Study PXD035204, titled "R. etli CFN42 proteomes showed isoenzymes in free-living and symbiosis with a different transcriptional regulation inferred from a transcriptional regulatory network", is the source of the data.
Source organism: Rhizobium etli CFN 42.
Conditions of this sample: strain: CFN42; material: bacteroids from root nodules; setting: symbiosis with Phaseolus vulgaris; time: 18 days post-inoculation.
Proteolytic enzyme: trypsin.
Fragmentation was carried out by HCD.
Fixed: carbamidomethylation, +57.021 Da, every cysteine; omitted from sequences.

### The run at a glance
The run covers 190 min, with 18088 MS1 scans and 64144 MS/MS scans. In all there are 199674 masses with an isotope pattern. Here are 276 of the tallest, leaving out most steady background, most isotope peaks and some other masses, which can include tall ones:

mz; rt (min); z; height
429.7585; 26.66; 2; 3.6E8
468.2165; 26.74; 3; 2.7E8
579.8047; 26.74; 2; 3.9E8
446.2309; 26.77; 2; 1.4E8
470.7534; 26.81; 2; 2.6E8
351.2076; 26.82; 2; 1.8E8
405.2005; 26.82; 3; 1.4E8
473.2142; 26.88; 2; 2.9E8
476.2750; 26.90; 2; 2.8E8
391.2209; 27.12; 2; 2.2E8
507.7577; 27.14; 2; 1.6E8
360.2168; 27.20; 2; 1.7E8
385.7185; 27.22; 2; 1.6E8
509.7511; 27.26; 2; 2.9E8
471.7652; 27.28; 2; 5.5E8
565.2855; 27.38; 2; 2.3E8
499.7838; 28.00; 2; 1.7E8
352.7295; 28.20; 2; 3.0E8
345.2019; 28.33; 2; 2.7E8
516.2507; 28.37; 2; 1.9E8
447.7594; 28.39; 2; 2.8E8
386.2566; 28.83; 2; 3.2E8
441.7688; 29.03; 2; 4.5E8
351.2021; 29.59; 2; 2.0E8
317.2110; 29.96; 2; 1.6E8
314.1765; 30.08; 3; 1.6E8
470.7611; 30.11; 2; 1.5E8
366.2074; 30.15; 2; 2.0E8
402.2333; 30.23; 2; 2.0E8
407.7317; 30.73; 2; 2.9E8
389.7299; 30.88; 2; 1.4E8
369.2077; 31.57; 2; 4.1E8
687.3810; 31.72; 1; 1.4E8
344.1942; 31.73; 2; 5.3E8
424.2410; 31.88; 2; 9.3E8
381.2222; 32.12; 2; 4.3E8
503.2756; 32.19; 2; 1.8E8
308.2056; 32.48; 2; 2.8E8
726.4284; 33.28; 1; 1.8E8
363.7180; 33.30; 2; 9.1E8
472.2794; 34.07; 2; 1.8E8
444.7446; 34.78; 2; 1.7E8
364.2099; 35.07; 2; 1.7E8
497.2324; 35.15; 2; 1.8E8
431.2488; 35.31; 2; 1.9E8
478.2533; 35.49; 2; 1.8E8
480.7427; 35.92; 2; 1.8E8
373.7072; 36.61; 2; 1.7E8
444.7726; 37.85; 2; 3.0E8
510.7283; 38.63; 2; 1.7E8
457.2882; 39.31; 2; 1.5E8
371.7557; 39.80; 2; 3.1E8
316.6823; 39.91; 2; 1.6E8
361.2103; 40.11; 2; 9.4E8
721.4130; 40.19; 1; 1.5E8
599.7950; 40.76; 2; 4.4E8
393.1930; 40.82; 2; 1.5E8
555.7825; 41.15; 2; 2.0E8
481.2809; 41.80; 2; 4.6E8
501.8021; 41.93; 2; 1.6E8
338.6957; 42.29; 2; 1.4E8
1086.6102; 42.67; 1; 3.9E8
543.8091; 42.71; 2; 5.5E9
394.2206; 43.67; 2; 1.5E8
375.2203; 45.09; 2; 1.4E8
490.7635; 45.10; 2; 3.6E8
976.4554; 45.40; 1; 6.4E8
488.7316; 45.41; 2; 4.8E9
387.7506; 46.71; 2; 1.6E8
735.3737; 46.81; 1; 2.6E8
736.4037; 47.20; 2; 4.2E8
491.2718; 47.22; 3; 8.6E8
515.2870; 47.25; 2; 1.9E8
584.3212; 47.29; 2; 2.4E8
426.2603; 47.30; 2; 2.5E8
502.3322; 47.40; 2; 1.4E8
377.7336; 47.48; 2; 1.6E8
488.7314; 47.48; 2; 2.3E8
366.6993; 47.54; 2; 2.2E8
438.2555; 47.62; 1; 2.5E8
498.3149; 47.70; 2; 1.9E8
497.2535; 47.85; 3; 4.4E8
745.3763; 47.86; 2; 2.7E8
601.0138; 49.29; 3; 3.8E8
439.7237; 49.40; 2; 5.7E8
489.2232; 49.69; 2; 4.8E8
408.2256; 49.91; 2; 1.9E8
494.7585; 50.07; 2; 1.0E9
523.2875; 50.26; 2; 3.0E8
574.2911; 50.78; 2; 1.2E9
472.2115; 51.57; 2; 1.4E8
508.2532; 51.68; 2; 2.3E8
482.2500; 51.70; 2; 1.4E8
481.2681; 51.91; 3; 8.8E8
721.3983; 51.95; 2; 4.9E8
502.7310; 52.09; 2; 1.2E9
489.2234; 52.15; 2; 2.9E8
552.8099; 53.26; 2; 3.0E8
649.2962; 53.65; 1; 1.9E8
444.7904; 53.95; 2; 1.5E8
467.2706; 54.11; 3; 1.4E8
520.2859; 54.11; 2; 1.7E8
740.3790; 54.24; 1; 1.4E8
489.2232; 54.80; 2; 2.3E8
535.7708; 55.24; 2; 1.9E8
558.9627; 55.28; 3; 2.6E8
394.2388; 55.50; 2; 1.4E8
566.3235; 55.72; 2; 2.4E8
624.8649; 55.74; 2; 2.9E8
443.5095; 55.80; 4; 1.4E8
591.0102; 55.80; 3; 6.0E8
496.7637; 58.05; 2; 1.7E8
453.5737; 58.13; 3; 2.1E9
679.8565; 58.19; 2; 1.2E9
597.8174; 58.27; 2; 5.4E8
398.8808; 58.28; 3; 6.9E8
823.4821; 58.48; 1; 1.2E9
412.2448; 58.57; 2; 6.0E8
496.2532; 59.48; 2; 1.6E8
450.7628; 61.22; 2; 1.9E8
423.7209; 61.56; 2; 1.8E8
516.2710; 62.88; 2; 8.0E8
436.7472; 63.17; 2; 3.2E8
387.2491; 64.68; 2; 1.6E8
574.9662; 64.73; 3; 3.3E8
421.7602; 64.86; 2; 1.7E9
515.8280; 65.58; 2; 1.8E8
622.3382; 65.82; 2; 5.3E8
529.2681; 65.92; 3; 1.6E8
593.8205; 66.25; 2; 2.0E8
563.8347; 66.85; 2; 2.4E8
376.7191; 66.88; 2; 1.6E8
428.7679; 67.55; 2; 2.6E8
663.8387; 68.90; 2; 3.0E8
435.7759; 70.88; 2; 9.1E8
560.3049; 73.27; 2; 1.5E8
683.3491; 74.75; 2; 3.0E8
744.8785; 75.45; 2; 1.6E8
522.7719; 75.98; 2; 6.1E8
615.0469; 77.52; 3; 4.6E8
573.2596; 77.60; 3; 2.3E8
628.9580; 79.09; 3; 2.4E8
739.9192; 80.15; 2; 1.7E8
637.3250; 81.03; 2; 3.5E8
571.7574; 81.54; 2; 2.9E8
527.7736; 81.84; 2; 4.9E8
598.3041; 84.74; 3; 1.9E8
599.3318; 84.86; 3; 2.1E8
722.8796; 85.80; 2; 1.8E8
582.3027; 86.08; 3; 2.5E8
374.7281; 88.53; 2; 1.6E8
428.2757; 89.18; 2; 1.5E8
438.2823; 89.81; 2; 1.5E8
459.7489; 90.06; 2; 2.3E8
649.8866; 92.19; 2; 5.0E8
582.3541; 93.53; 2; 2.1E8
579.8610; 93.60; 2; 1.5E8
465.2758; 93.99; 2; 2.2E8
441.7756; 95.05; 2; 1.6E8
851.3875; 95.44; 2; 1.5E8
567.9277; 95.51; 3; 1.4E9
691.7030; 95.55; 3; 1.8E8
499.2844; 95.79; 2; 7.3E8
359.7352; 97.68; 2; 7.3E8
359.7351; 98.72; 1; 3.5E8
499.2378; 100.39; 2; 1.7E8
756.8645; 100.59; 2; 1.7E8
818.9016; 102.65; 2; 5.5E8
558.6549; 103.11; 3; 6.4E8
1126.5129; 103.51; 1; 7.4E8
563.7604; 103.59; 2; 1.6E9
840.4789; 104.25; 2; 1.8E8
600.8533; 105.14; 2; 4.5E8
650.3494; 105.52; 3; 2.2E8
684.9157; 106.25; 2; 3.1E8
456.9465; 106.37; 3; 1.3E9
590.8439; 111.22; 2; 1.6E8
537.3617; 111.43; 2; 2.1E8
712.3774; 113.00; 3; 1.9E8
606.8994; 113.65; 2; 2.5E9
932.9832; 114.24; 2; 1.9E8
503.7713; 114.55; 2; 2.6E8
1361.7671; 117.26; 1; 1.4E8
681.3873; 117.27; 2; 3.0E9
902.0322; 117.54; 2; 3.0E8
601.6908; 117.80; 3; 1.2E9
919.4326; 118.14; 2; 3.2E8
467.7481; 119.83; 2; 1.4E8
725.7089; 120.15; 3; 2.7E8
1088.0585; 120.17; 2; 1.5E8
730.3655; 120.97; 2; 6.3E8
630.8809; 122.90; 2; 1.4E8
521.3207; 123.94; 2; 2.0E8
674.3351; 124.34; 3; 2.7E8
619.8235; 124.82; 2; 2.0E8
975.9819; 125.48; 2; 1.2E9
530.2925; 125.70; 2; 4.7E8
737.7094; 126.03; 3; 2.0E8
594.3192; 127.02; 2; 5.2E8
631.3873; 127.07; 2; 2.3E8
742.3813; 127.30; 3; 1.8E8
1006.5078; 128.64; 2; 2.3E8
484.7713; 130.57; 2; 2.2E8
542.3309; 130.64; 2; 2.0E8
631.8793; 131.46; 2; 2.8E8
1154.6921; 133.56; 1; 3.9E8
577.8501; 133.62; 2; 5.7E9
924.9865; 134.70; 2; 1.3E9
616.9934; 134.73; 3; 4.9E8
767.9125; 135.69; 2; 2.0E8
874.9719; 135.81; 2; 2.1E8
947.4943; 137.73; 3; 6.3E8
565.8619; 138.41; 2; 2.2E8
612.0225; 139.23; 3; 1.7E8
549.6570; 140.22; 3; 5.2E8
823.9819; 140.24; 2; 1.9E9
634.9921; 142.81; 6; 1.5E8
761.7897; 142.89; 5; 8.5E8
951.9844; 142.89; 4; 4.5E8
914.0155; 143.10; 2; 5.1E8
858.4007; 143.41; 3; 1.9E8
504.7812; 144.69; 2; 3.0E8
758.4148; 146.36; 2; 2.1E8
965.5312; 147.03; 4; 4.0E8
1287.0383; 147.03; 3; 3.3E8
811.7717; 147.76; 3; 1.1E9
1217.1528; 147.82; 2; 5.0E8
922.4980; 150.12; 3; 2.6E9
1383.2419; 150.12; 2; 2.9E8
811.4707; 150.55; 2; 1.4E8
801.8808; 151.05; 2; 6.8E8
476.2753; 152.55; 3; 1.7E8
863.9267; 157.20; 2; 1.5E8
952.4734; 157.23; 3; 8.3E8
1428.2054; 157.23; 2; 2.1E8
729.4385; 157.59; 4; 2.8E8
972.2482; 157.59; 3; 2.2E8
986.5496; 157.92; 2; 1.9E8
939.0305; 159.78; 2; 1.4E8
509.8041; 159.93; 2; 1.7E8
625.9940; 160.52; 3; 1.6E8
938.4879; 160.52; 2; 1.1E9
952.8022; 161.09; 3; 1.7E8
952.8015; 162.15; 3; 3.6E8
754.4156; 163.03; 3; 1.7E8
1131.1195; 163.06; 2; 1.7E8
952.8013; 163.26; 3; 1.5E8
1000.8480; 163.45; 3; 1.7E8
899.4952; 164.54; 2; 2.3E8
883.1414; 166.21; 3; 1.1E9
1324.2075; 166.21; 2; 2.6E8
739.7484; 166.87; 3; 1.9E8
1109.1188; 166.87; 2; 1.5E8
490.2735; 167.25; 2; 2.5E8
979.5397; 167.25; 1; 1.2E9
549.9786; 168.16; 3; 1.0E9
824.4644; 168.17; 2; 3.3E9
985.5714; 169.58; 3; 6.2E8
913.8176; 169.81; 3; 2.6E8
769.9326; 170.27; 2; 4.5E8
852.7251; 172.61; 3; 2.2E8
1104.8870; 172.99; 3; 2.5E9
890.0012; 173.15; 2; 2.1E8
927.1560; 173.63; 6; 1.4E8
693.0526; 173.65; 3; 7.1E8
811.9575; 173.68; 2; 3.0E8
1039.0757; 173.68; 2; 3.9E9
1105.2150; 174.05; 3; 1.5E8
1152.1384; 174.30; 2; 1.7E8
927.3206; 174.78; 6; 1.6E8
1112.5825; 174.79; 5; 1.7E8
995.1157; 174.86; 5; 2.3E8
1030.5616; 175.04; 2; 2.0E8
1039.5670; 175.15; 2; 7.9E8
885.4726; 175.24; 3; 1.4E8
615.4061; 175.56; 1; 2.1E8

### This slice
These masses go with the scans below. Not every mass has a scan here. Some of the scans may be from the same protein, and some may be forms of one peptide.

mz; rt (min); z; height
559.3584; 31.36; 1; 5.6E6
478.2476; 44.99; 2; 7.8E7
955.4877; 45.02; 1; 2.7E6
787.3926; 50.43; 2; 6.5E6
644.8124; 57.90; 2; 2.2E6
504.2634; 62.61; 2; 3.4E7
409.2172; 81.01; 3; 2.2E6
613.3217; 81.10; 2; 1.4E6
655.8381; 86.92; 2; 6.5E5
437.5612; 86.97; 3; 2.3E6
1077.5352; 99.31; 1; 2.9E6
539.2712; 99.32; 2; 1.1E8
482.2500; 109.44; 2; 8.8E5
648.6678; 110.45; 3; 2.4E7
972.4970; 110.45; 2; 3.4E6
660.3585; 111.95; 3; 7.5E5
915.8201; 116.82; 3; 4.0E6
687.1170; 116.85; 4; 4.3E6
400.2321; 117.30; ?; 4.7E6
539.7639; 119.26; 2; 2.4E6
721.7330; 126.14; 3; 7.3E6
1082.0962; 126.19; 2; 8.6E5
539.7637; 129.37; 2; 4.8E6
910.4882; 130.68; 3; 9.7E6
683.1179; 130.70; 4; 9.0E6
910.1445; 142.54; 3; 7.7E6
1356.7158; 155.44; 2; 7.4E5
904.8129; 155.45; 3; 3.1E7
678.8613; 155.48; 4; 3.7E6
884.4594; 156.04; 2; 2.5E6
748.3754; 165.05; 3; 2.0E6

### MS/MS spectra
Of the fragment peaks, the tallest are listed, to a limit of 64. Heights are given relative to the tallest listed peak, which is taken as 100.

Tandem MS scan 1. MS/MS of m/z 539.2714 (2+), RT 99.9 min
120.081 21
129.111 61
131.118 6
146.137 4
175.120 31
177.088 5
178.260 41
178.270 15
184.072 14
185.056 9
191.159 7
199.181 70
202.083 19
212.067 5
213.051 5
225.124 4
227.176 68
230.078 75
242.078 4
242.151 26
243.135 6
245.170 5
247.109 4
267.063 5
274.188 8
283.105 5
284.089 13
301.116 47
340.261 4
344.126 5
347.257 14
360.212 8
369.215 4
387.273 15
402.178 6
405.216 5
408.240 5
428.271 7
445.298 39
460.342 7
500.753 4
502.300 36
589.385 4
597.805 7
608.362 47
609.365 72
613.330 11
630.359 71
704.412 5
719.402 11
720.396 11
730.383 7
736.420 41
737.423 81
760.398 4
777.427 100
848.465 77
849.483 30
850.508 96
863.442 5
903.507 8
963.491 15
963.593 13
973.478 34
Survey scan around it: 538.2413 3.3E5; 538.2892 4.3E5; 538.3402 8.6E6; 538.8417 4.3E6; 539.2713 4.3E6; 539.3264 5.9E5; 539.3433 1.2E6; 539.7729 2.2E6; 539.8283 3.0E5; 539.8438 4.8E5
Putative IDs:
  NDAFQDLVR: secure, 99%
Protein: Elongation factor Ts (tsf, Q2K8Y6)
Peak annotations: y6 at 777.43; y7 at 848.47; b2 at 230.08; y5 at 630.36; b3 at 301.12; y4 at 502.30; y1 at 175.12; imm F at 120.08; a2 at 202.08; y3 at 387.27; y8 at 963.49; b3-NH3 at 284.09; y5-NH3 at 613.33; y2 at 274.19; b2-H2O at 212.07; b2-NH3 at 213.05; b3-H2O at 283.11; y6-NH3 at 760.40

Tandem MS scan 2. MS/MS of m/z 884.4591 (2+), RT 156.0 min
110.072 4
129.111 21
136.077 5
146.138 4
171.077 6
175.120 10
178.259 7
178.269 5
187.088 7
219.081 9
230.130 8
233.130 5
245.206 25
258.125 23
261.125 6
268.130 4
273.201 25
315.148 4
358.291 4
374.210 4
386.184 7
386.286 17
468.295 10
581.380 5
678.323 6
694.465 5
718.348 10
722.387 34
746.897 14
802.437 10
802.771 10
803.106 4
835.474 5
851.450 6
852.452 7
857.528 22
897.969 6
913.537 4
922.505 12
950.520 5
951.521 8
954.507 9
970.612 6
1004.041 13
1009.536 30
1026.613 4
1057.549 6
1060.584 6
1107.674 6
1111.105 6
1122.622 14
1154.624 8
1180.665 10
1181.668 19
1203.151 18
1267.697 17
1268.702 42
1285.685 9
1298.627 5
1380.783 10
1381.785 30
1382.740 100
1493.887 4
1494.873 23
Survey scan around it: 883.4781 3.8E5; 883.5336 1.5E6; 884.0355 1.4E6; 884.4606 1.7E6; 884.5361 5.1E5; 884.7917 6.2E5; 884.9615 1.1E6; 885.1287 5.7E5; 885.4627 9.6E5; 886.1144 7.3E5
Putative IDs:
  AWQPYLSSIPSSYLR: secure, 99%
Protein: Lipopolysaccharide biosynthesis protein (nlpE2, Q2KC52)
Peak annotations: y12 at 1382.74; y6 at 722.39; y9 at 1009.54; b2 at 258.13; y10 at 1122.62; y13-H2O++ at 746.90; y8 at 922.51; y1 at 175.12; y11 at 1285.69; a2 at 230.13; b3 at 386.18; y7 at 835.47; imm Y at 136.08; PYL internal at 374.21

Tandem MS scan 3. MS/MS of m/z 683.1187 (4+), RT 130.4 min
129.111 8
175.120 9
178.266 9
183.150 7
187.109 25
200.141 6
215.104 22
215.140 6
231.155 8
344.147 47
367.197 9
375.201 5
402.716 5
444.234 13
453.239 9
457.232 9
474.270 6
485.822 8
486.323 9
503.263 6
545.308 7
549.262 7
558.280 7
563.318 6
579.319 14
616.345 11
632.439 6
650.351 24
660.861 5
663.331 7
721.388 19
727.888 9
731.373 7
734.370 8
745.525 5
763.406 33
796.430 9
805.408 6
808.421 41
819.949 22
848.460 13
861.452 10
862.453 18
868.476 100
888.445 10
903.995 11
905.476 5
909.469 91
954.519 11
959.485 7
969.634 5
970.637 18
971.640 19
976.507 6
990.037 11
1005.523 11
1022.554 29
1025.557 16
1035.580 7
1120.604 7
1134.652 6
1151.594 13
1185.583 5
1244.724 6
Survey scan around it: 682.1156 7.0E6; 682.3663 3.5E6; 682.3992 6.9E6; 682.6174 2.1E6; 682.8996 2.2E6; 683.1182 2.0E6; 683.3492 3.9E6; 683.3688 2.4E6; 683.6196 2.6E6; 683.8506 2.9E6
Putative IDs:
  QVAMHIAATAPLAIRPEEVDAAVAER: secure, 99%
Protein: Elongation factor Ts (tsf, Q2K8Y6)
Peak annotations: y16++ at 868.48; y14++ at 763.41; y15++ at 819.95; y20++ at 1025.56; y16+++ at 579.32; y19++ at 990.04; y6 at 616.35; y17++ at 904.00; y18++ at 954.52; y1 at 175.12; b9-H2O++ at 453.24; b7-H2O++ at 367.20; y13++ at 727.89; b7-NH3 at 734.37; y9 at 959.49; b5-H2O at 549.26; b6-NH3 at 663.33; y7 at 731.37; y5 at 545.31; b10-H2O at 976.51; a2 at 200.14; y4 at 474.27; b8-NH3 at 805.41; y3 at 375.20; b9-H2O at 905.48; b8-H2O++ at 402.72; y11 at 1185.58
Apparently also in the isolation window: DVEITSASTTSVR, 2+, precursor 683.35. Ions: b2 at 215.10; b3 at 344.15; b4 at 457.23; b5 at 558.28; y5 at 563.32; y6 at 650.35; y7 at 721.39; y8 at 808.42; y9 at 909.47; y10 at 1022.55; y11 at 1151.59

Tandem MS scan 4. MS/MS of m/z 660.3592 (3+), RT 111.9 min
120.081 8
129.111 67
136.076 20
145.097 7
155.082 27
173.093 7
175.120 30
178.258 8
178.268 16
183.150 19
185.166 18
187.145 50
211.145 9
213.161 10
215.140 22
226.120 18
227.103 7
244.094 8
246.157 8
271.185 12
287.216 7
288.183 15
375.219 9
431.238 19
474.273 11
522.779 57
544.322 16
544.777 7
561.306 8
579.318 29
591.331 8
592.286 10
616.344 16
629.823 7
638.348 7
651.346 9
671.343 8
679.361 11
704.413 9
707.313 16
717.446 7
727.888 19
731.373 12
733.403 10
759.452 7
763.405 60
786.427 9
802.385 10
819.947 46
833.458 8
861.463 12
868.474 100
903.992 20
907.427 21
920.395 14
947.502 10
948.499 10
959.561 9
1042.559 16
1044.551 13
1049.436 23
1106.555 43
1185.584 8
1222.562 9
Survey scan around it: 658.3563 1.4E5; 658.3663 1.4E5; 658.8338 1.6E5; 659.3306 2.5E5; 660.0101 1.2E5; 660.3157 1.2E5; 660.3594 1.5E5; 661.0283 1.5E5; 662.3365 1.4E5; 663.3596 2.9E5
Against scan 3, this peptide measures about 750.39 Da lighter. The peaks in common include scan 3's y7, y11, y13++, y14++, y15++, y16++, y16+++ and y17++.
Putative IDs:
  ATAPLAIRPEEVDAAVAER: secure, 99%
Protein: Elongation factor Ts (tsf, Q2K8Y6)
Peak annotations: y16++ at 868.47; y14++ at 763.41; y15++ at 819.95; y1 at 175.12; y16+++ at 579.32; b2-H2O at 155.08; y17++ at 903.99; y13++ at 727.89; b3-H2O at 226.12; y6 at 616.34; y7 at 731.37; y4 at 474.27; y12++ at 671.34; y11 at 1185.58; b2 at 173.09; a2 at 145.10

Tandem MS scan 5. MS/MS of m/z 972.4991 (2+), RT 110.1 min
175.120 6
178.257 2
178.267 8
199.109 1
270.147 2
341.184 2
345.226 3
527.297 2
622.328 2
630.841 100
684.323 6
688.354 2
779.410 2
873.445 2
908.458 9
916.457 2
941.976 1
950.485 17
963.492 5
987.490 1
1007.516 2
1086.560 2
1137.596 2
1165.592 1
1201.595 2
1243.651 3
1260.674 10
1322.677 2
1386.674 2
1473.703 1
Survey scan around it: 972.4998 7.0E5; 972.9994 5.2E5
Putative IDs:
  TPAALDDPRVETFGEAVR: secure, 99%
Protein: Alkaline phosphatase protein (phoA, Q2K2U4)
Peak annotations: y11++ at 630.84; y11 at 1260.67; y8 at 908.46; b7 at 684.32; y1 at 175.12; p-H2O++ at 963.49; y3 at 345.23; y11-NH3 at 1243.65; y16++ at 873.45; y7 at 779.41; y11-NH3++ at 622.33; y9 at 1007.52; y12++ at 688.35; b4 at 341.18; b3 at 270.15; a11 at 1137.60; b2 at 199.11; b11 at 1165.59; y13-NH3 at 1473.70

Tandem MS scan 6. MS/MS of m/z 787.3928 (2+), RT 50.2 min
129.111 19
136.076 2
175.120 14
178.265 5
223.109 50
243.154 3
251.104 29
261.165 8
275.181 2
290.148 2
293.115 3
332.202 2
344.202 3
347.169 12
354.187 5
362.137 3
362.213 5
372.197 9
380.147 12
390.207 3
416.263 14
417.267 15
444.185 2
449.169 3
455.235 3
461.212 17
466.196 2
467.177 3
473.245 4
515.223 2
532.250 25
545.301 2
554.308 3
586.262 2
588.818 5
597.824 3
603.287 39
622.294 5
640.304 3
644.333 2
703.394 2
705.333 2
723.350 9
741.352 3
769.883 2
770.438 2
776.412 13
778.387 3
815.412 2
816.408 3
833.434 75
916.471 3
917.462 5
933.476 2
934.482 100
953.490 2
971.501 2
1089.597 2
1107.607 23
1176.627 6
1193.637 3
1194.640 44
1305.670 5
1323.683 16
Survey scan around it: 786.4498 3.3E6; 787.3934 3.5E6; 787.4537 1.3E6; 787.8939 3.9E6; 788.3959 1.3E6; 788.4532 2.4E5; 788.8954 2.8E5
Putative IDs: unidentified

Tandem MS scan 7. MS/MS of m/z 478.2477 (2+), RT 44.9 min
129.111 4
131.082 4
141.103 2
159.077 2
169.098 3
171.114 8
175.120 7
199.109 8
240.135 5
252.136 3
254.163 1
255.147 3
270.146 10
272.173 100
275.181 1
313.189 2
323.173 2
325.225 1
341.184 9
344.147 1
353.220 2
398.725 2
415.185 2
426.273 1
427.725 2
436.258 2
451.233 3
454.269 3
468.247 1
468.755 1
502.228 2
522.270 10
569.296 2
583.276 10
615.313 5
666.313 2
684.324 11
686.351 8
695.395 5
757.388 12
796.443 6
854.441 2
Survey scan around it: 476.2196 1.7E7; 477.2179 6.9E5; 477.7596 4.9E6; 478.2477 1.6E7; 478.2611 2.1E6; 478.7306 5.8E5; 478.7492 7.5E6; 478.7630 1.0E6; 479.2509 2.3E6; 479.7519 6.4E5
Against scan 5, the neutral mass is about 988.50 Da lighter. Recurring here: that scan's b2, b3, b4, b7 and y1. Shifted by that mass: scan 5's y11 to 272.17 (y2 here).
Putative IDs:
  TPAALDDPR: secure, 99%
Protein: Alkaline phosphatase protein (phoA, Q2K2U4)
Peak annotations: y2 at 272.17; y7 at 757.39; b7 at 684.32; PAALDD internal at 583.28; b3 at 270.15; b4 at 341.18; a2 at 171.11; b2 at 199.11; y6 at 686.35; y1 at 175.12; PAA internal at 240.14; y5 at 615.31; b3-H2O at 252.14; b5 at 454.27; PA internal at 169.10; y2-NH3 at 255.15; y8++ at 427.73; PAAL internal at 353.22; b7-H2O at 666.31; b6 at 569.30; b5-H2O at 436.26; y4 at 502.23; ALDD internal at 415.19; y8 at 854.44; b4-H2O at 323.17; PA-CO internal at 141.10; a4 at 313.19; PAALD internal at 468.25; a5 at 426.27; y2-H2O at 254.16; LDD internal at 344.15

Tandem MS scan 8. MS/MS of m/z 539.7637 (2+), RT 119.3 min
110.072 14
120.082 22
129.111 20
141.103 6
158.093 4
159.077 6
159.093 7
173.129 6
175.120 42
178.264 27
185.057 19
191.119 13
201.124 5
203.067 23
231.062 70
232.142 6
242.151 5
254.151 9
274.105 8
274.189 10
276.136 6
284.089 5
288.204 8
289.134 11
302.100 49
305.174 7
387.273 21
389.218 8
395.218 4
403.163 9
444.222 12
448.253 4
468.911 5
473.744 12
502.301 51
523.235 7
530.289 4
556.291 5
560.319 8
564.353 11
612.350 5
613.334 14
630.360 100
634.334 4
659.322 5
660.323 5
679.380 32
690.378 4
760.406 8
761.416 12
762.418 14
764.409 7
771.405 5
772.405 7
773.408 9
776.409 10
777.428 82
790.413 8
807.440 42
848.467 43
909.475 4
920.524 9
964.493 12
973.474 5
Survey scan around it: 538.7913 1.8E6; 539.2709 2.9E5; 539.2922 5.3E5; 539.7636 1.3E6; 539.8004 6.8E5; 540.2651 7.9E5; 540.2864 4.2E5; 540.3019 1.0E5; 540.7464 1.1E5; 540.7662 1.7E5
Relative to scan 1, this peptide measures about 0.98 Da heavier. The peaks in common include scan 1's y1, y2, y3, y4, y5, y6 and y7. Moved by the same mass: that scan's b2 to 231.06, b3 to 302.10.
Putative IDs:
  N[Deamidated]DAFQDLVR: probable, 95%
Protein: Elongation factor Ts (tsf, Q2K8Y6)
Peak annotations: y5 at 630.36; y6 at 777.43; b2 at 231.06; y4 at 502.30; b3 at 302.10; y7 at 848.47; y1 at 175.12; a2 at 203.07; imm F at 120.08; y3 at 387.27; y5-NH3 at 613.33; y2 at 274.19; y6-NH3 at 760.41; a3 at 274.11; y6++ at 389.22; FQ internal at 276.14; y5-H2O at 612.35; b3-H2O at 284.09; y1-NH3 at 158.09

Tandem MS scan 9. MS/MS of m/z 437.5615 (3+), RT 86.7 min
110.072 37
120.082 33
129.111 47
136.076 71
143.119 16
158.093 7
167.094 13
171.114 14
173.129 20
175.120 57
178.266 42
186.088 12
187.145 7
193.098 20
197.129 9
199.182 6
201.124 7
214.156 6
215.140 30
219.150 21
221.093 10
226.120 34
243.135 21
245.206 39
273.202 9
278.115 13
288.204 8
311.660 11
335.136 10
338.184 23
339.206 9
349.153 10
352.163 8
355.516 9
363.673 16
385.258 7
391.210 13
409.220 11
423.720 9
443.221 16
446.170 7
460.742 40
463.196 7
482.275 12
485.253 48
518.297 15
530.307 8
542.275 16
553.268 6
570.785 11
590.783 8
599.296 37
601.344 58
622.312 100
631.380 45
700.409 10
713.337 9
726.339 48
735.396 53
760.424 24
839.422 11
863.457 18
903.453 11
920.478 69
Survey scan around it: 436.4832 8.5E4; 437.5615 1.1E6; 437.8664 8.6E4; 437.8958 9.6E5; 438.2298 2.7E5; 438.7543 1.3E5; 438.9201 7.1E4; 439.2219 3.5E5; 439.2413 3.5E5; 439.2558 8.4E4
Putative IDs:
  IGGYGQIHFYR: secure, 99%
Protein: Lipopolysaccharide biosynthesis protein (nlpE2, Q2KC52)
Peak annotations: y4 at 622.31; imm Y at 136.08; y7 at 920.48; y1 at 175.12; y5 at 735.40; y3 at 485.25; y7++ at 460.74; y10++ at 599.30; imm H at 110.07; imm F at 120.08; y2 at 338.18; GY-CO internal at 193.10; y6 at 863.46; a2 at 143.12; y8++ at 542.28; b2 at 171.11; GGY internal at 278.12; GQ internal at 186.09; y9++ at 570.79; y4++ at 311.66; y7-NH3 at 903.45; GGYG internal at 335.14; YGQ internal at 349.15; GY internal at 221.09; y6-NH3++ at 423.72; y10-NH3++ at 590.78; y1-NH3 at 158.09

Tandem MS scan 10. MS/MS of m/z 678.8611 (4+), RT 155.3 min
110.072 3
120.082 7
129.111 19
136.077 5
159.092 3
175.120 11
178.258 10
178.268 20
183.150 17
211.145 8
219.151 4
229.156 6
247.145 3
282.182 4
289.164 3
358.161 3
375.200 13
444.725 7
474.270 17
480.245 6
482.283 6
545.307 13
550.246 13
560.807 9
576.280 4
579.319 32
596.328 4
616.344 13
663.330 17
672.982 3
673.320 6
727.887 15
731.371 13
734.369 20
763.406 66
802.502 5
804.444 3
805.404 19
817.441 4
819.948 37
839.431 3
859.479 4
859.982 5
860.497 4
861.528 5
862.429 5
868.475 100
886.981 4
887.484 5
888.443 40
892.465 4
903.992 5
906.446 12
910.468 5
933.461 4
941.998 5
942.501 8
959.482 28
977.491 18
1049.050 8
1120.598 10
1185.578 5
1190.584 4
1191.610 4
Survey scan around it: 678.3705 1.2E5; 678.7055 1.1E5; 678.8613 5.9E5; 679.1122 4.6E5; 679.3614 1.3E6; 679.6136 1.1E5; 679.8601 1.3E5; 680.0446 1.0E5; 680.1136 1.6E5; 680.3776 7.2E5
Against scan 3, the neutral mass is about 17.03 Da lighter. Shared peaks include scan 3's y9, y11, y13++, y14++, y15++, y16++, y16+++ and y17++.
Putative IDs:
  [Gln->pyro-Glu]-QVAMHIAATAPLAIRPEEVDAAVAER: secure, 99%
Protein: Elongation factor Ts (tsf, Q2K8Y6)
Peak annotations: y16++ at 868.48; y14++ at 763.41; b9-H2O at 888.44; y15++ at 819.95; y16+++ at 579.32; y9 at 959.48; b7 at 734.37; b8 at 805.40; b10 at 977.49; b6 at 663.33; y4 at 474.27; PL-CO internal at 183.15; y13++ at 727.89; y3 at 375.20; y6 at 616.34; b5 at 550.25; y7 at 731.37; y5 at 545.31; b9 at 906.45; y1 at 175.12; b20++ at 1049.05; PL internal at 211.15; b18++ 13C at 942.50; b9-H2O++ at 444.73; y9++ at 480.25; b18++ at 942.00; y17++ at 903.99; y11 at 1185.58; APL internal at 282.18; b16-NH3++ at 804.44; imm H at 110.07; EEV internal at 358.16

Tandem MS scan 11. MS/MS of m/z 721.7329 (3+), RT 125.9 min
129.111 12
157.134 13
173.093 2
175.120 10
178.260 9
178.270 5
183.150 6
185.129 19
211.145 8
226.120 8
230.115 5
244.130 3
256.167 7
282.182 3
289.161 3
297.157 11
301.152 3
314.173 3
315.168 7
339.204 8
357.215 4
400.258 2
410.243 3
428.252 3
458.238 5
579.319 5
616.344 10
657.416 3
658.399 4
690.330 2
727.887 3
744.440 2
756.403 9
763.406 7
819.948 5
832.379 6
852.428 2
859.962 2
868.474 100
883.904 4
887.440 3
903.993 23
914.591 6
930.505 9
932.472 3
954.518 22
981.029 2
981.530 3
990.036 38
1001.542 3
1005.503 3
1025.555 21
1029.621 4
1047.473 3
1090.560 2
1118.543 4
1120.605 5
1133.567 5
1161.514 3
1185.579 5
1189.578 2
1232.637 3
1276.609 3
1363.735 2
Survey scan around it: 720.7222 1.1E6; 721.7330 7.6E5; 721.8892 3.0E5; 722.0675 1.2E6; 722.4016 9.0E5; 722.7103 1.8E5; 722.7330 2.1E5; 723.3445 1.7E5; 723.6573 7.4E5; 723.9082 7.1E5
Against scan 4, the neutral mass is about 184.12 Da heavier. Shared peaks include that scan's y1, y6, y11, y13++, y14++, y15++, y16++ and y17++. Shifted by that mass: scan 4's b2 to 357.22 (b4 here).
Putative IDs:
  IAATAPLAIRPEEVDAAVAER: secure, 99%
Protein: Elongation factor Ts (tsf, Q2K8Y6)
Peak annotations: y16++ at 868.47; y19++ at 990.04; y17++ at 903.99; y18++ at 954.52; y20++ at 1025.56; b2 at 185.13; a2 at 157.13; y1 at 175.12; y6 at 616.34; PL internal at 211.15; AAT-H2O internal at 226.12; b4-H2O at 339.20; y14++ at 763.41; AATA internal at 315.17; b3 at 256.17; PL-CO internal at 183.15; y11 at 1185.58; y15++ at 819.95; b4 at 357.22; b5-H2O at 410.24; y19-NH3++ at 981.53; y13++ at 727.89; b5 at 428.25; AAT internal at 244.13; APL internal at 282.18; y19-H2O++ at 981.03; AT internal at 173.09; y16-NH3++ at 859.96; a5 at 400.26

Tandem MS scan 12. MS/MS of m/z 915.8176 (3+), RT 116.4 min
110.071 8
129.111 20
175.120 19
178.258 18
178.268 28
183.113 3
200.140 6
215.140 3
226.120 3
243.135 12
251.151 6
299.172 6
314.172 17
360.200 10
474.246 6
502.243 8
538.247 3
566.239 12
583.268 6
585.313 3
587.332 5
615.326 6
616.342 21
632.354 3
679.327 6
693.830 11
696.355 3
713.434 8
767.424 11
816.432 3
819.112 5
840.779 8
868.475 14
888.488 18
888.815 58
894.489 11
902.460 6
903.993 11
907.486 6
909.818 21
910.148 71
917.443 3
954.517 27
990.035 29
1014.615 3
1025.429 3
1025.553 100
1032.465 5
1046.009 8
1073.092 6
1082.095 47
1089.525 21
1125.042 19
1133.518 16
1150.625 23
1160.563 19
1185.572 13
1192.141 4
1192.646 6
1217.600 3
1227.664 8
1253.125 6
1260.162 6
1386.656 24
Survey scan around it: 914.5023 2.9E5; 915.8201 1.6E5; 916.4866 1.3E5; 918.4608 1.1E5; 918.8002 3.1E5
Relative to scan 3, this peptide measures about 15.99 Da heavier. The peaks in common include that scan's y1, y6, y11, y16++, y17++, y18++, y19++ and y20++.
Putative IDs:
  QVAM[Oxidation]HIAATAPLAIRPEEVDAAVAER: probable, 90%
Protein: Elongation factor Ts (tsf, Q2K8Y6)
Peak annotations: y20++ at 1025.55; p-NH3+++ at 910.15; y21++ at 1082.10; y19++ at 990.04; y18++ at 954.52; y22++ at 1150.63; p-H2O+++ at 909.82; y6 at 616.34; y1 at 175.12; y16++ at 868.48; y11 at 1185.57; b5-NH3 at 566.24; y17++ at 903.99; p-CH4SO+++ at 894.49; imm H at 110.07; b3 at 299.17; HI internal at 251.15; y21-H2O++ at 1073.09; b5 at 583.27; b6-NH3 at 679.33; a2 at 200.14; y23+++ at 816.43; b6 at 696.36; b6-CH4SO at 632.35

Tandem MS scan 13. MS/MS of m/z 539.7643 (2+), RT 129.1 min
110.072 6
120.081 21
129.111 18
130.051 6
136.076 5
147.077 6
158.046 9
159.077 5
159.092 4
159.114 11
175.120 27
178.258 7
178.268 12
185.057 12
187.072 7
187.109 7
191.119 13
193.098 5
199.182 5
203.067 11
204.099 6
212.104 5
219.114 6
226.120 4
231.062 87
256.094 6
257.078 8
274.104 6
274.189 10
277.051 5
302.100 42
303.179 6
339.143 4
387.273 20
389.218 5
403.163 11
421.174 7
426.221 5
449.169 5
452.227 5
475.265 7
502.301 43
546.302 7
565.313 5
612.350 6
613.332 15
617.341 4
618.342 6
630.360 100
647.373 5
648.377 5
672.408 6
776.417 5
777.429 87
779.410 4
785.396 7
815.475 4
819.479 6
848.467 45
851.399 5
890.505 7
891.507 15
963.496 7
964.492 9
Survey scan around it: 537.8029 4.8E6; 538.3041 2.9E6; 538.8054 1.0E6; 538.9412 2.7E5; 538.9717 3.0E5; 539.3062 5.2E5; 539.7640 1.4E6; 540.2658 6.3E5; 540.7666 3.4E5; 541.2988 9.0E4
The same precursor as scan 8, but 10 min later. The peaks in common include that scan's y1, y2, y3, y4, y5, y6, y6++ and y7.
Putative IDs:
  N[Deamidated]DAFQDLVR: secure, 98%
Protein: Elongation factor Ts (tsf, Q2K8Y6)
Peak annotations: y5 at 630.36; b2 at 231.06; y6 at 777.43; y7 at 848.47; y4 at 502.30; b3 at 302.10; y1 at 175.12; imm F at 120.08; y3 at 387.27; y5-NH3 at 613.33; AF-CO internal at 191.12; a2 at 203.07; y2 at 274.19; y8 13C at 964.49; DA internal at 187.07; y8 at 963.50; a4 at 421.17; y5-H2O at 612.35; AF internal at 219.11; a3 at 274.10; y6++ at 389.22; b4 at 449.17; DA-CO internal at 159.08

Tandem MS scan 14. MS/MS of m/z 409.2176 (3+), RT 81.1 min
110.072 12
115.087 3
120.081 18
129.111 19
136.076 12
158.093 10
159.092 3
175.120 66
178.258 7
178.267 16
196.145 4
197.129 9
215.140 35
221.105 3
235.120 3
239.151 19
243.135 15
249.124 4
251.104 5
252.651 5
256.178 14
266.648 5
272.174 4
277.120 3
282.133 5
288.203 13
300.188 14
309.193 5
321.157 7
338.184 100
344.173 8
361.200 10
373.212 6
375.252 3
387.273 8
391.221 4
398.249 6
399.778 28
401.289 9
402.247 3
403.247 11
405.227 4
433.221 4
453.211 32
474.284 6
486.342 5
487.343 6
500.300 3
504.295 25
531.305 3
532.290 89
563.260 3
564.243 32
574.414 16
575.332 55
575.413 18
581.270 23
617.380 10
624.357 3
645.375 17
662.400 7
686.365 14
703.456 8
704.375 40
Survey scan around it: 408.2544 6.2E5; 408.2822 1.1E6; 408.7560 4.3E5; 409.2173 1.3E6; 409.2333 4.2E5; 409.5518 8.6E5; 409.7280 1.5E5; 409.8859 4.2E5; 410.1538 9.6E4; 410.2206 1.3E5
Putative IDs:
  VRFELQDYR: secure, 99%
Protein: Cyclopropane-fatty-acyl-phospholipid synthase protein (cfa, Q2KBT3)
Peak annotations: y2 at 338.18; b4 at 532.29; y1 at 175.12; EL-CO internal at 215.14; y4-NH3 at 564.24; y3 at 453.21; a4 at 504.30; y4 at 581.27; b2-NH3 at 239.15; imm F at 120.08; b5 at 645.38; EL internal at 243.14; b2 at 256.18; imm Y at 136.08; b3 at 403.25; y1-NH3 at 158.09; a5 at 617.38; y2-NH3 at 321.16; b4++ at 266.65; y4-H2O++ at 282.13; RFE internal at 433.22; FE-CO internal at 249.12; a3 at 375.25; y4-H2O at 563.26; FE internal at 277.12

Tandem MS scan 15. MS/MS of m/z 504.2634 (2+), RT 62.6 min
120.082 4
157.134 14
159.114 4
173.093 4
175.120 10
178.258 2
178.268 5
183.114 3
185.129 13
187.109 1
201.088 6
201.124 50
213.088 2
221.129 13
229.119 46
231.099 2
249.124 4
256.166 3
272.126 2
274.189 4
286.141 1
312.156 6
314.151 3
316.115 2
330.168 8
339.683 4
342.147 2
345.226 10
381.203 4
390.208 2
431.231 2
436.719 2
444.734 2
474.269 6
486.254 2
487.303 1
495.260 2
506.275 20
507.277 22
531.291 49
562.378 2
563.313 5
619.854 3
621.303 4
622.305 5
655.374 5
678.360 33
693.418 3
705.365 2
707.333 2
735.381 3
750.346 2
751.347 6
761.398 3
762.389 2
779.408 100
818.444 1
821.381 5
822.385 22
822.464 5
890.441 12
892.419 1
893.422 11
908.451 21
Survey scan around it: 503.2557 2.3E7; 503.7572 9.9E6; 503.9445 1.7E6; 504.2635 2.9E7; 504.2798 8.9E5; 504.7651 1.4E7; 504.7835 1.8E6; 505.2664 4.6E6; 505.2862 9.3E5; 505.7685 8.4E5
Against scan 5, the neutral mass is about 936.47 Da lighter. Recurring here: that scan's y1, y3, y7 and y8. Shifted by that mass: that scan's b11 to 229.12 (b2 here).
Putative IDs:
  VETFGEAVR: secure, 99%
Protein: Alkaline phosphatase protein (phoA, Q2K2U4)
Peak annotations: y7 at 779.41; a2 at 201.12; y5 at 531.29; b2 at 229.12; y6 at 678.36; y8 at 908.45; TF-CO internal at 221.13; y8-H2O at 890.44; y3 at 345.23; y1 at 175.12; b3 at 330.17; y4 at 474.27; b3-H2O at 312.16; EA internal at 201.09; y2 at 274.19; y6++ at 339.68; imm F at 120.08; y7-H2O++ at 381.20; EA-CO internal at 173.09; TF internal at 249.12; y7-H2O at 761.40; p-H2O++ at 495.26; ET-H2O internal at 213.09; y7-NH3 at 762.39; ET internal at 231.10; y7++ at 390.21
Apparently also in the isolation window: LAAEDPSFR, 2+, precursor 503.26. Ions: b2 at 185.13; b3 at 256.17; y4 at 506.28; y5 at 621.30; y6 at 750.35; y7 at 821.38; y8 at 892.42

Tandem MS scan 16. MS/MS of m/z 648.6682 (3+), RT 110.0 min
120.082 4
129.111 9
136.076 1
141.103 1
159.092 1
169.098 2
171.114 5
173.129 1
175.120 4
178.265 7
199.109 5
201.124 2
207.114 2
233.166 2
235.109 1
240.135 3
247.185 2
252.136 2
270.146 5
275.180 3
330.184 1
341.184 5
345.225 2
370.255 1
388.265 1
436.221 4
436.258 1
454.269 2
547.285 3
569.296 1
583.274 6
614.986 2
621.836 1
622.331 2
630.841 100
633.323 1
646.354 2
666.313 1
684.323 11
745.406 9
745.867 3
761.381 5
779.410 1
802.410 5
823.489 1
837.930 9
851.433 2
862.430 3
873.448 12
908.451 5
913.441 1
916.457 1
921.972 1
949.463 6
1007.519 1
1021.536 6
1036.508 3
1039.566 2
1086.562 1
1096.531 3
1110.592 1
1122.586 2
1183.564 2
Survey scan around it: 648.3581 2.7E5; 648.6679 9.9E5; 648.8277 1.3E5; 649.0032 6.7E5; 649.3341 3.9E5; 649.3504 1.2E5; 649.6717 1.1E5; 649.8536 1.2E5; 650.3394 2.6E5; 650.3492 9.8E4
Same neutral mass as scan 5, in a different charge state and at about the same time. Recurring here: scan 5's b7, y1, y3, y7, y8, y9, y11++ and y16++.
Putative IDs:
  TPAALDDPRVETFGEAVR: secure, 99%
Protein: Alkaline phosphatase protein (phoA, Q2K2U4)
Peak annotations: y11++ at 630.84; y16++ at 873.45; b7 at 684.32; y15++ at 837.93; PAALDD internal at 583.27; y14++ at 802.41; b2 at 199.11; y8 at 908.45; b3 at 270.15; b4 at 341.18; a2 at 171.11; y1 at 175.12; imm F at 120.08; PAA internal at 240.14; y13++ at 745.87; y11-NH3++ at 622.33; PA internal at 169.10; y17+++ at 614.99; b3-H2O at 252.14; y3 at 345.23; b5 at 454.27; y17++ at 921.97; b7-H2O at 666.31; PA-CO internal at 141.10; y7 at 779.41; b5-H2O at 436.26; y11-H2O++ at 621.84; b6 at 569.30; y9 at 1007.52

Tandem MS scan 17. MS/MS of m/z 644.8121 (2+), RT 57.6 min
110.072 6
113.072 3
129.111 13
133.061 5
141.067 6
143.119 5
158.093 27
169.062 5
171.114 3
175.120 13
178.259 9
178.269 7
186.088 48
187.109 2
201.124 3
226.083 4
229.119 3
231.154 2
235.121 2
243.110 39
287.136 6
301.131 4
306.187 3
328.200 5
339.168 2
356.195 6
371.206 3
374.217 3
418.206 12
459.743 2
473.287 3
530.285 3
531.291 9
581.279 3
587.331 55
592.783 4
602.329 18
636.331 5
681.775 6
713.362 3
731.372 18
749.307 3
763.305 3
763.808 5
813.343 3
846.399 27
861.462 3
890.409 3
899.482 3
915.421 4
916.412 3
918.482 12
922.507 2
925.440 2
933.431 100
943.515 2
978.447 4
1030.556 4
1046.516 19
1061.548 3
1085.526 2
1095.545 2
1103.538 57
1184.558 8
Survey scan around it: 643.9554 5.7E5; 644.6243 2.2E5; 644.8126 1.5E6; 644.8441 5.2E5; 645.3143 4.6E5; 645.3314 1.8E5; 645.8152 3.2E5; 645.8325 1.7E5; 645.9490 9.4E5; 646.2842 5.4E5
Putative IDs:
  NAGLSDEAINER: secure, 99%
Protein: Lipopolysaccharide biosynthesis protein (nlpE2, Q2KC52)
Peak annotations: y8 at 933.43; y10 at 1103.54; b2 at 186.09; b3 at 243.11; y7 at 846.40; a2 at 158.09; y9 at 1046.52; y5 at 602.33; y6 at 731.37; y1 at 175.12; y3 at 418.21; y4 at 531.29; y2-NH3 at 287.14; b4 at 356.20; GL-CO internal at 143.12; b2-NH3 at 169.06; a4 at 328.20; y8-H2O at 915.42; b3-NH3 at 226.08; LS internal at 201.12; y6-H2O at 713.36; y8-NH3 at 916.41; GL internal at 171.11; y10-H2O at 1085.53; b4-NH3 at 339.17

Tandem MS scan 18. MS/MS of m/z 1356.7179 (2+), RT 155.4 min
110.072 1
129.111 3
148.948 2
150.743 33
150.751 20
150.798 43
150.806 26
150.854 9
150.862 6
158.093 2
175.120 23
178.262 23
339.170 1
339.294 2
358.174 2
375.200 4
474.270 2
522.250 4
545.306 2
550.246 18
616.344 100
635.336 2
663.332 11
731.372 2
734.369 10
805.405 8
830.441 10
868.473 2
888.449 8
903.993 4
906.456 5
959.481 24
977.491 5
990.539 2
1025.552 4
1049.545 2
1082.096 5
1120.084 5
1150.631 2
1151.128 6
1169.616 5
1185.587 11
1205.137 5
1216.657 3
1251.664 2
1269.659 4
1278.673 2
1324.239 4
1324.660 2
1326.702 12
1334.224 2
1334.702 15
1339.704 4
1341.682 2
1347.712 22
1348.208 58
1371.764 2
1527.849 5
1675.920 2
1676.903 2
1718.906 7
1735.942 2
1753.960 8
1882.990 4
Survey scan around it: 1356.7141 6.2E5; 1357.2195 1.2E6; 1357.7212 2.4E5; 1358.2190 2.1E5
The same neutral mass as scan 10, in a different charge state and at about the same time. The peaks in common include scan 10's y4, y5, y6, y7, y9, y11, y16++ and y17++.
Putative IDs:
  [Gln->pyro-Glu]-QVAMHIAATAPLAIRPEEVDAAVAER: secure, 99%
Protein: Elongation factor Ts (tsf, Q2K8Y6)
Peak annotations: y6 at 616.34; p-NH3++ at 1348.21; y9 at 959.48; y1 at 175.12; p-H2O++ at 1347.71; b5 at 550.25; y11 at 1185.59; b6 at 663.33; y8 at 830.44; b7 at 734.37; b8 at 805.41; b9-H2O at 888.45; b17 at 1753.96; y16-NH3 at 1718.91; y22++ 13C at 1151.13; b22++ at 1120.08; b9 at 906.46; b23++ at 1169.62; b24++ at 1205.14; b10 at 977.49; b15 at 1527.85; y21++ at 1082.10; y3 at 375.20; y17++ at 903.99; b25++ at 1269.66; b18 at 1882.99; y20++ at 1025.55; a5 at 522.25; y22++ at 1150.63; y5 at 545.31; y16 at 1735.94; y7 at 731.37; y16++ at 868.47; y4 at 474.27; a6 at 635.34; y3-NH3 at 358.17; y12-NH3 at 1324.66; y24++ at 1251.66; y12 at 1341.68; y1-NH3 at 158.09; imm H at 110.07

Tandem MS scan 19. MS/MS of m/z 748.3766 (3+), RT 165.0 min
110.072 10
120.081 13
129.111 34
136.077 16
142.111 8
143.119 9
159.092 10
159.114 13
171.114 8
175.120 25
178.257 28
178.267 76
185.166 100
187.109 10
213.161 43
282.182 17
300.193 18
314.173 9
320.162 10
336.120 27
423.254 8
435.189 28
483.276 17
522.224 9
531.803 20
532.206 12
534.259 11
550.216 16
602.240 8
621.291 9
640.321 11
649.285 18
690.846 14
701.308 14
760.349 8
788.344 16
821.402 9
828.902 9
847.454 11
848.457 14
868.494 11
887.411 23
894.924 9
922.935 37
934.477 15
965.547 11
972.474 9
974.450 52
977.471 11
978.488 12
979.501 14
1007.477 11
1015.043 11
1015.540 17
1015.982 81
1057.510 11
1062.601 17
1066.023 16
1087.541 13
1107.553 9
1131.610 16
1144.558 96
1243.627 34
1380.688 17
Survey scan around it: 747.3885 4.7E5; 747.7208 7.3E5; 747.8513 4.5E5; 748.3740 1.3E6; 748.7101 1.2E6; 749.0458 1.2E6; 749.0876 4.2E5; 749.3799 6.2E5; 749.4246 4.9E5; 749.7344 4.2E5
Putative IDs:
  IVSVGMFEHVGIGNYGNFFR: secure, 99%
Protein: Cyclopropane-fatty-acyl-phospholipid synthase protein (cfa, Q2KBT3)
Peak annotations: a2 at 185.17; y10 at 1144.56; y18++ at 1015.98; y8 at 974.45; b2 at 213.16; y16++ at 922.94; y11 at 1243.63; y1 at 175.12; b3 at 300.19; y12 at 1380.69; b3-H2O at 282.18; imm Y at 136.08; y12++ at 690.85; imm F at 120.08; y9 at 1087.54; VS-CO internal at 159.11; y5 at 640.32; y18-NH3++ at 1007.48; imm H at 110.07; VS internal at 187.11; y17++ at 972.47; y14++ at 828.90; GI-CO internal at 143.12; GI internal at 171.11

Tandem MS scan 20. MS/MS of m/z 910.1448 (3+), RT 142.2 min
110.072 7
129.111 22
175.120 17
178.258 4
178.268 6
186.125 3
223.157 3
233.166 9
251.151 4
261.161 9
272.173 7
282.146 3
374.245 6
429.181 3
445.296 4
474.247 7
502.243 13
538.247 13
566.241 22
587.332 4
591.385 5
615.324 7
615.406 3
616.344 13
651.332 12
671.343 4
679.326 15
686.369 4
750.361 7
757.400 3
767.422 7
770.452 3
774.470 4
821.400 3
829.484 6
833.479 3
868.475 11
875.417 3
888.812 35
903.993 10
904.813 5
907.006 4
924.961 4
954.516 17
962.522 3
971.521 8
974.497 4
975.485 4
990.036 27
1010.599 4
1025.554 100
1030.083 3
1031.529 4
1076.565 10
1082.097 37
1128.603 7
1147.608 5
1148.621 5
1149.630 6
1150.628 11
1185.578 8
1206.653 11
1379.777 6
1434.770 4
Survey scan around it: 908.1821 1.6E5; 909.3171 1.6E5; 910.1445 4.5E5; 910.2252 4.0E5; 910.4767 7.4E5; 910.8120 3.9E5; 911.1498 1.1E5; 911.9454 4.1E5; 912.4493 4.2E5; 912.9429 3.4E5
Compared with scan 18, the neutral mass is about 15.99 Da heavier. Recurring here: that scan's y1, y6, y11, y16++, y17++, y20++, y21++ and y22++. Moved by the same mass: scan 18's b5 to 566.24, b6 to 679.33, b7 to 750.36, b8 to 821.40.
Putative IDs:
  [Gln->pyro-Glu]-QVAM[Oxidation]HIAATAPLAIRPEEVDAAVAER: probable, 90%
Protein: Elongation factor Ts (tsf, Q2K8Y6)
Peak annotations: y20++ at 1025.55; y21++ at 1082.10; p-CH4SO+++ at 888.81; y19++ at 990.04; b5 at 566.24; y1 at 175.12; y18++ at 954.52; b6 at 679.33; y6 at 616.34; b5-CH4SO at 502.24; a5 at 538.25; a6 at 651.33; y16++ at 868.48; y22++ at 1150.63; y17++ at 903.99; y11 at 1185.58; b6-CH4SO at 615.32; imm H at 110.07; b7 at 750.36; b7-CH4SO at 686.37; HI internal at 251.15; y12++ at 671.34; b8 at 821.40; b3 at 282.15; b4 at 429.18; HI-CO internal at 223.16; b8-CH4SO at 757.40

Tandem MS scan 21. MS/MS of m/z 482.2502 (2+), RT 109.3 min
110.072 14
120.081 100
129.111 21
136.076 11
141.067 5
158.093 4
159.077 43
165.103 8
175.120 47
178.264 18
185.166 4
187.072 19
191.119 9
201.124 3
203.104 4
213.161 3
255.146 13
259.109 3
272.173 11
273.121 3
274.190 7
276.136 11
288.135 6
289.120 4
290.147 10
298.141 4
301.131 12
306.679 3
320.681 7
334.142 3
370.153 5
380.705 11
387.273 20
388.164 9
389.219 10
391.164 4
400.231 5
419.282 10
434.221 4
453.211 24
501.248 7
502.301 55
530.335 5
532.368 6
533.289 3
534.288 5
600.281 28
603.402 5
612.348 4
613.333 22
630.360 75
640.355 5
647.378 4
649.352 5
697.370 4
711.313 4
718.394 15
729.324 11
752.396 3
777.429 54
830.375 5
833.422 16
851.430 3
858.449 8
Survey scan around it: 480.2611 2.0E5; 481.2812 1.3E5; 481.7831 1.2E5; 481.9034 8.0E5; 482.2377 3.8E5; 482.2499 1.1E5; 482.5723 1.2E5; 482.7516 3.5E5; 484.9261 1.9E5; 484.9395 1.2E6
Against scan 1, this peptide measures about 114.04 Da lighter. Shared peaks include that scan's y1, y2, y3, y4, y5 and y6. Moved by the same mass: scan 1's b3 to 187.07 (b2 here).
Putative IDs:
  DAFQDLVR: secure, 99%
Protein: Elongation factor Ts (tsf, Q2K8Y6)
Peak annotations: imm F at 120.08; y5 at 630.36; y4 at 502.30; y6 at 777.43; y1 at 175.12; a2 at 159.08; y5-NH3 at 613.33; y3 at 387.27; b2 at 187.07; y6-NH3++ at 380.71; FQ internal at 276.14; y6++ at 389.22; y2 at 274.19; LV-CO internal at 185.17; FQD internal at 391.16; y5-H2O at 612.35; y1-NH3 at 158.09; b3 at 334.14; LV internal at 213.16; y5-H2O++ at 306.68

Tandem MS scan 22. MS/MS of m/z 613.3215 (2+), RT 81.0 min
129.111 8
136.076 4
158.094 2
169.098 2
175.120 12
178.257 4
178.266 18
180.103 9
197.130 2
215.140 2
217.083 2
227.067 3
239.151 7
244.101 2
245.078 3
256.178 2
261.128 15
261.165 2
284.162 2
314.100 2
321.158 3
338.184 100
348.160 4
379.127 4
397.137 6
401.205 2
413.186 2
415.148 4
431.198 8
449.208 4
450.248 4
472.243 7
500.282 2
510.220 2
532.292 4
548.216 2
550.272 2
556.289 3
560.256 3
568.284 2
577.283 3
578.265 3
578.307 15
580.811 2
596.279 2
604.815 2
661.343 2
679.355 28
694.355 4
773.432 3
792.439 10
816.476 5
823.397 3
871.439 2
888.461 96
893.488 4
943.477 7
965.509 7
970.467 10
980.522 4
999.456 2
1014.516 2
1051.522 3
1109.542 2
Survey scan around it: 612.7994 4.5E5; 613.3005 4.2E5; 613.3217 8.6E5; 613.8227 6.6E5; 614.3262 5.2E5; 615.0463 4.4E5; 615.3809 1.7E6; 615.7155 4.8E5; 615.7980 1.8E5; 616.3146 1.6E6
The same neutral mass as scan 14, in a different charge state and at about the same time. Recurring here: scan 14's b2, b4, y1 and y2.
Putative IDs:
  VRFELQDYR: secure, 99%
Protein: Cyclopropane-fatty-acyl-phospholipid synthase protein (cfa, Q2KBT3)
Peak annotations: y2 at 338.18; b7 at 888.46; y1 at 175.12; y7 at 970.47; b2-NH3 at 239.15; b4 at 532.29; y5 at 694.36; imm Y at 136.08; y2-NH3 at 321.16; b8 at 1051.52; b6 at 773.43; y6 at 823.40; b2 at 256.18; y1-NH3 at 158.09; p-NH3++ at 604.82; y8-NH3 at 1109.54; b7-NH3 at 871.44
Apparently also in the isolation window: EDSTLTGAFQR, 2+, precursor 612.80. Ions: b2 at 245.08; y3 at 450.25; y5 at 578.31; y6 at 679.36; y7 at 792.44; y8 at 893.49; y9 at 980.52

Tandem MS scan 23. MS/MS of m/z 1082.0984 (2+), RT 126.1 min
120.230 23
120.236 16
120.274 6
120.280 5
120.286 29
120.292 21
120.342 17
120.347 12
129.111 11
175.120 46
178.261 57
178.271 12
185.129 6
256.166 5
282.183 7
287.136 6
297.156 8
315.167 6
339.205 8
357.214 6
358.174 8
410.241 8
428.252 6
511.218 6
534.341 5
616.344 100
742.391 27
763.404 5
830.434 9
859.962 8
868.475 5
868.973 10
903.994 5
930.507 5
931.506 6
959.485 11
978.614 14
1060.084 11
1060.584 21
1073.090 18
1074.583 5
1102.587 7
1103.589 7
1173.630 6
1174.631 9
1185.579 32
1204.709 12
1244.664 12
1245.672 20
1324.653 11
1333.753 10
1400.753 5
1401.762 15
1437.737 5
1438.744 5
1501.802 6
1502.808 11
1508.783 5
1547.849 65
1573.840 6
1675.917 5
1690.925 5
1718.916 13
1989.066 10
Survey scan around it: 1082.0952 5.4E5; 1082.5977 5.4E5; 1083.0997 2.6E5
Same neutral mass as scan 11, at another charge and at about the same time. Shared peaks include that scan's b4, b5, y1, y6, y11, y14++, y16++ and y17++.
Putative IDs:
  IAATAPLAIRPEEVDAAVAER: secure, 99%
Protein: Elongation factor Ts (tsf, Q2K8Y6)
Peak annotations: y6 at 616.34; b15 at 1547.85; y1 at 175.12; y11 at 1185.58; p-H2O++ at 1073.09; b10 at 978.61; y16-NH3 at 1718.92; b12 at 1204.71; y12-NH3 at 1324.65; y9 at 959.49; y16++ 13C at 868.97; b20 at 1989.07; b13 at 1333.75; y8 at 830.43; y3-NH3 at 358.17; b4-H2O at 339.21; y16-NH3++ at 859.96; b5-H2O at 410.24; APL internal at 282.18; b2 at 185.13; b5 at 428.25; AATA internal at 315.17; b4 at 357.21; y2-NH3 at 287.14; y14-NH3 at 1508.78; y13-NH3 13C at 1438.74; y17++ at 903.99; y13-NH3 at 1437.74; b3 at 256.17; y16++ at 868.48; y14++ at 763.40

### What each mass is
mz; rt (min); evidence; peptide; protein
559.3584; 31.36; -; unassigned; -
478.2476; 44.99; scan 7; TPAALDDPR; phoA
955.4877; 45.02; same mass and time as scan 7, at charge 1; TPAALDDPR; phoA
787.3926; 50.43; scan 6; unassigned; -
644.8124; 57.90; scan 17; NAGLSDEAINER; nlpE2
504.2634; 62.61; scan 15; VETFGEAVR; phoA
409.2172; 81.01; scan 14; VRFELQDYR; cfa
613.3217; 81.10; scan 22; VRFELQDYR; cfa
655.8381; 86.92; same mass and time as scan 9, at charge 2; IGGYGQIHFYR; nlpE2
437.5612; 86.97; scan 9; IGGYGQIHFYR; nlpE2
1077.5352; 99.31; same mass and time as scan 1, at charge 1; NDAFQDLVR; tsf
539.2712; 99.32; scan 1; NDAFQDLVR; tsf
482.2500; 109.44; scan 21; DAFQDLVR; tsf
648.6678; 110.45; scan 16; TPAALDDPRVETFGEAVR; phoA
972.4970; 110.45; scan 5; TPAALDDPRVETFGEAVR; phoA
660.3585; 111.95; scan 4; ATAPLAIRPEEVDAAVAER; tsf
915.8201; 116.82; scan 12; QVAM[Oxidation]HIAATAPLAIRPEEVDAAVAER; tsf
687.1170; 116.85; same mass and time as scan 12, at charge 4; QVAM[Oxidation]HIAATAPLAIRPEEVDAAVAER; tsf
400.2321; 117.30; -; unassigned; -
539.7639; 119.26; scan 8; N[Deamidated]DAFQDLVR; tsf
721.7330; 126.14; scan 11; IAATAPLAIRPEEVDAAVAER; tsf
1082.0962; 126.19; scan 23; IAATAPLAIRPEEVDAAVAER; tsf
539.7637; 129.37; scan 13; N[Deamidated]DAFQDLVR; tsf
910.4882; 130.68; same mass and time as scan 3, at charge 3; QVAMHIAATAPLAIRPEEVDAAVAER; tsf
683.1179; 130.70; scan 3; QVAMHIAATAPLAIRPEEVDAAVAER; tsf
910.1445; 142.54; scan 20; [Gln->pyro-Glu]-QVAM[Oxidation]HIAATAPLAIRPEEVDAAVAER; tsf
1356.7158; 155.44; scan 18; [Gln->pyro-Glu]-QVAMHIAATAPLAIRPEEVDAAVAER; tsf
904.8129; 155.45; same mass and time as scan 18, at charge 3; [Gln->pyro-Glu]-QVAMHIAATAPLAIRPEEVDAAVAER; tsf
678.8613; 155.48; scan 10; [Gln->pyro-Glu]-QVAMHIAATAPLAIRPEEVDAAVAER; tsf
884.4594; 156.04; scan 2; AWQPYLSSIPSSYLR; nlpE2
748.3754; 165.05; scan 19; IVSVGMFEHVGIGNYGNFFR; cfa

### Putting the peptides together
- Scans 1, 3, 4, 8, 10, 11, 12, 13, 18, 20, 21 and 23: 5 peptides of Elongation factor Ts (tsf, Q2K8Y6). These scans cover residues 86-94 and 188-213 of its 308 residues.
- Scans 2, 9 and 17: 3 peptides of Lipopolysaccharide biosynthesis protein (nlpE2, Q2KC52). These scans cover residues 9-19, 313-324 and 424-438 of its 526 residues.
- Scans 5, 7, 15 and 16: 3 peptides of Alkaline phosphatase protein (phoA, Q2K2U4). These scans cover residues 209-226 of its 584 residues.
- Scans 14, 19 and 22: 2 peptides of Cyclopropane-fatty-acyl-phospholipid synthase protein (cfa, Q2KBT3). These scans cover residues 226-234 and 244-263 of its 419 residues.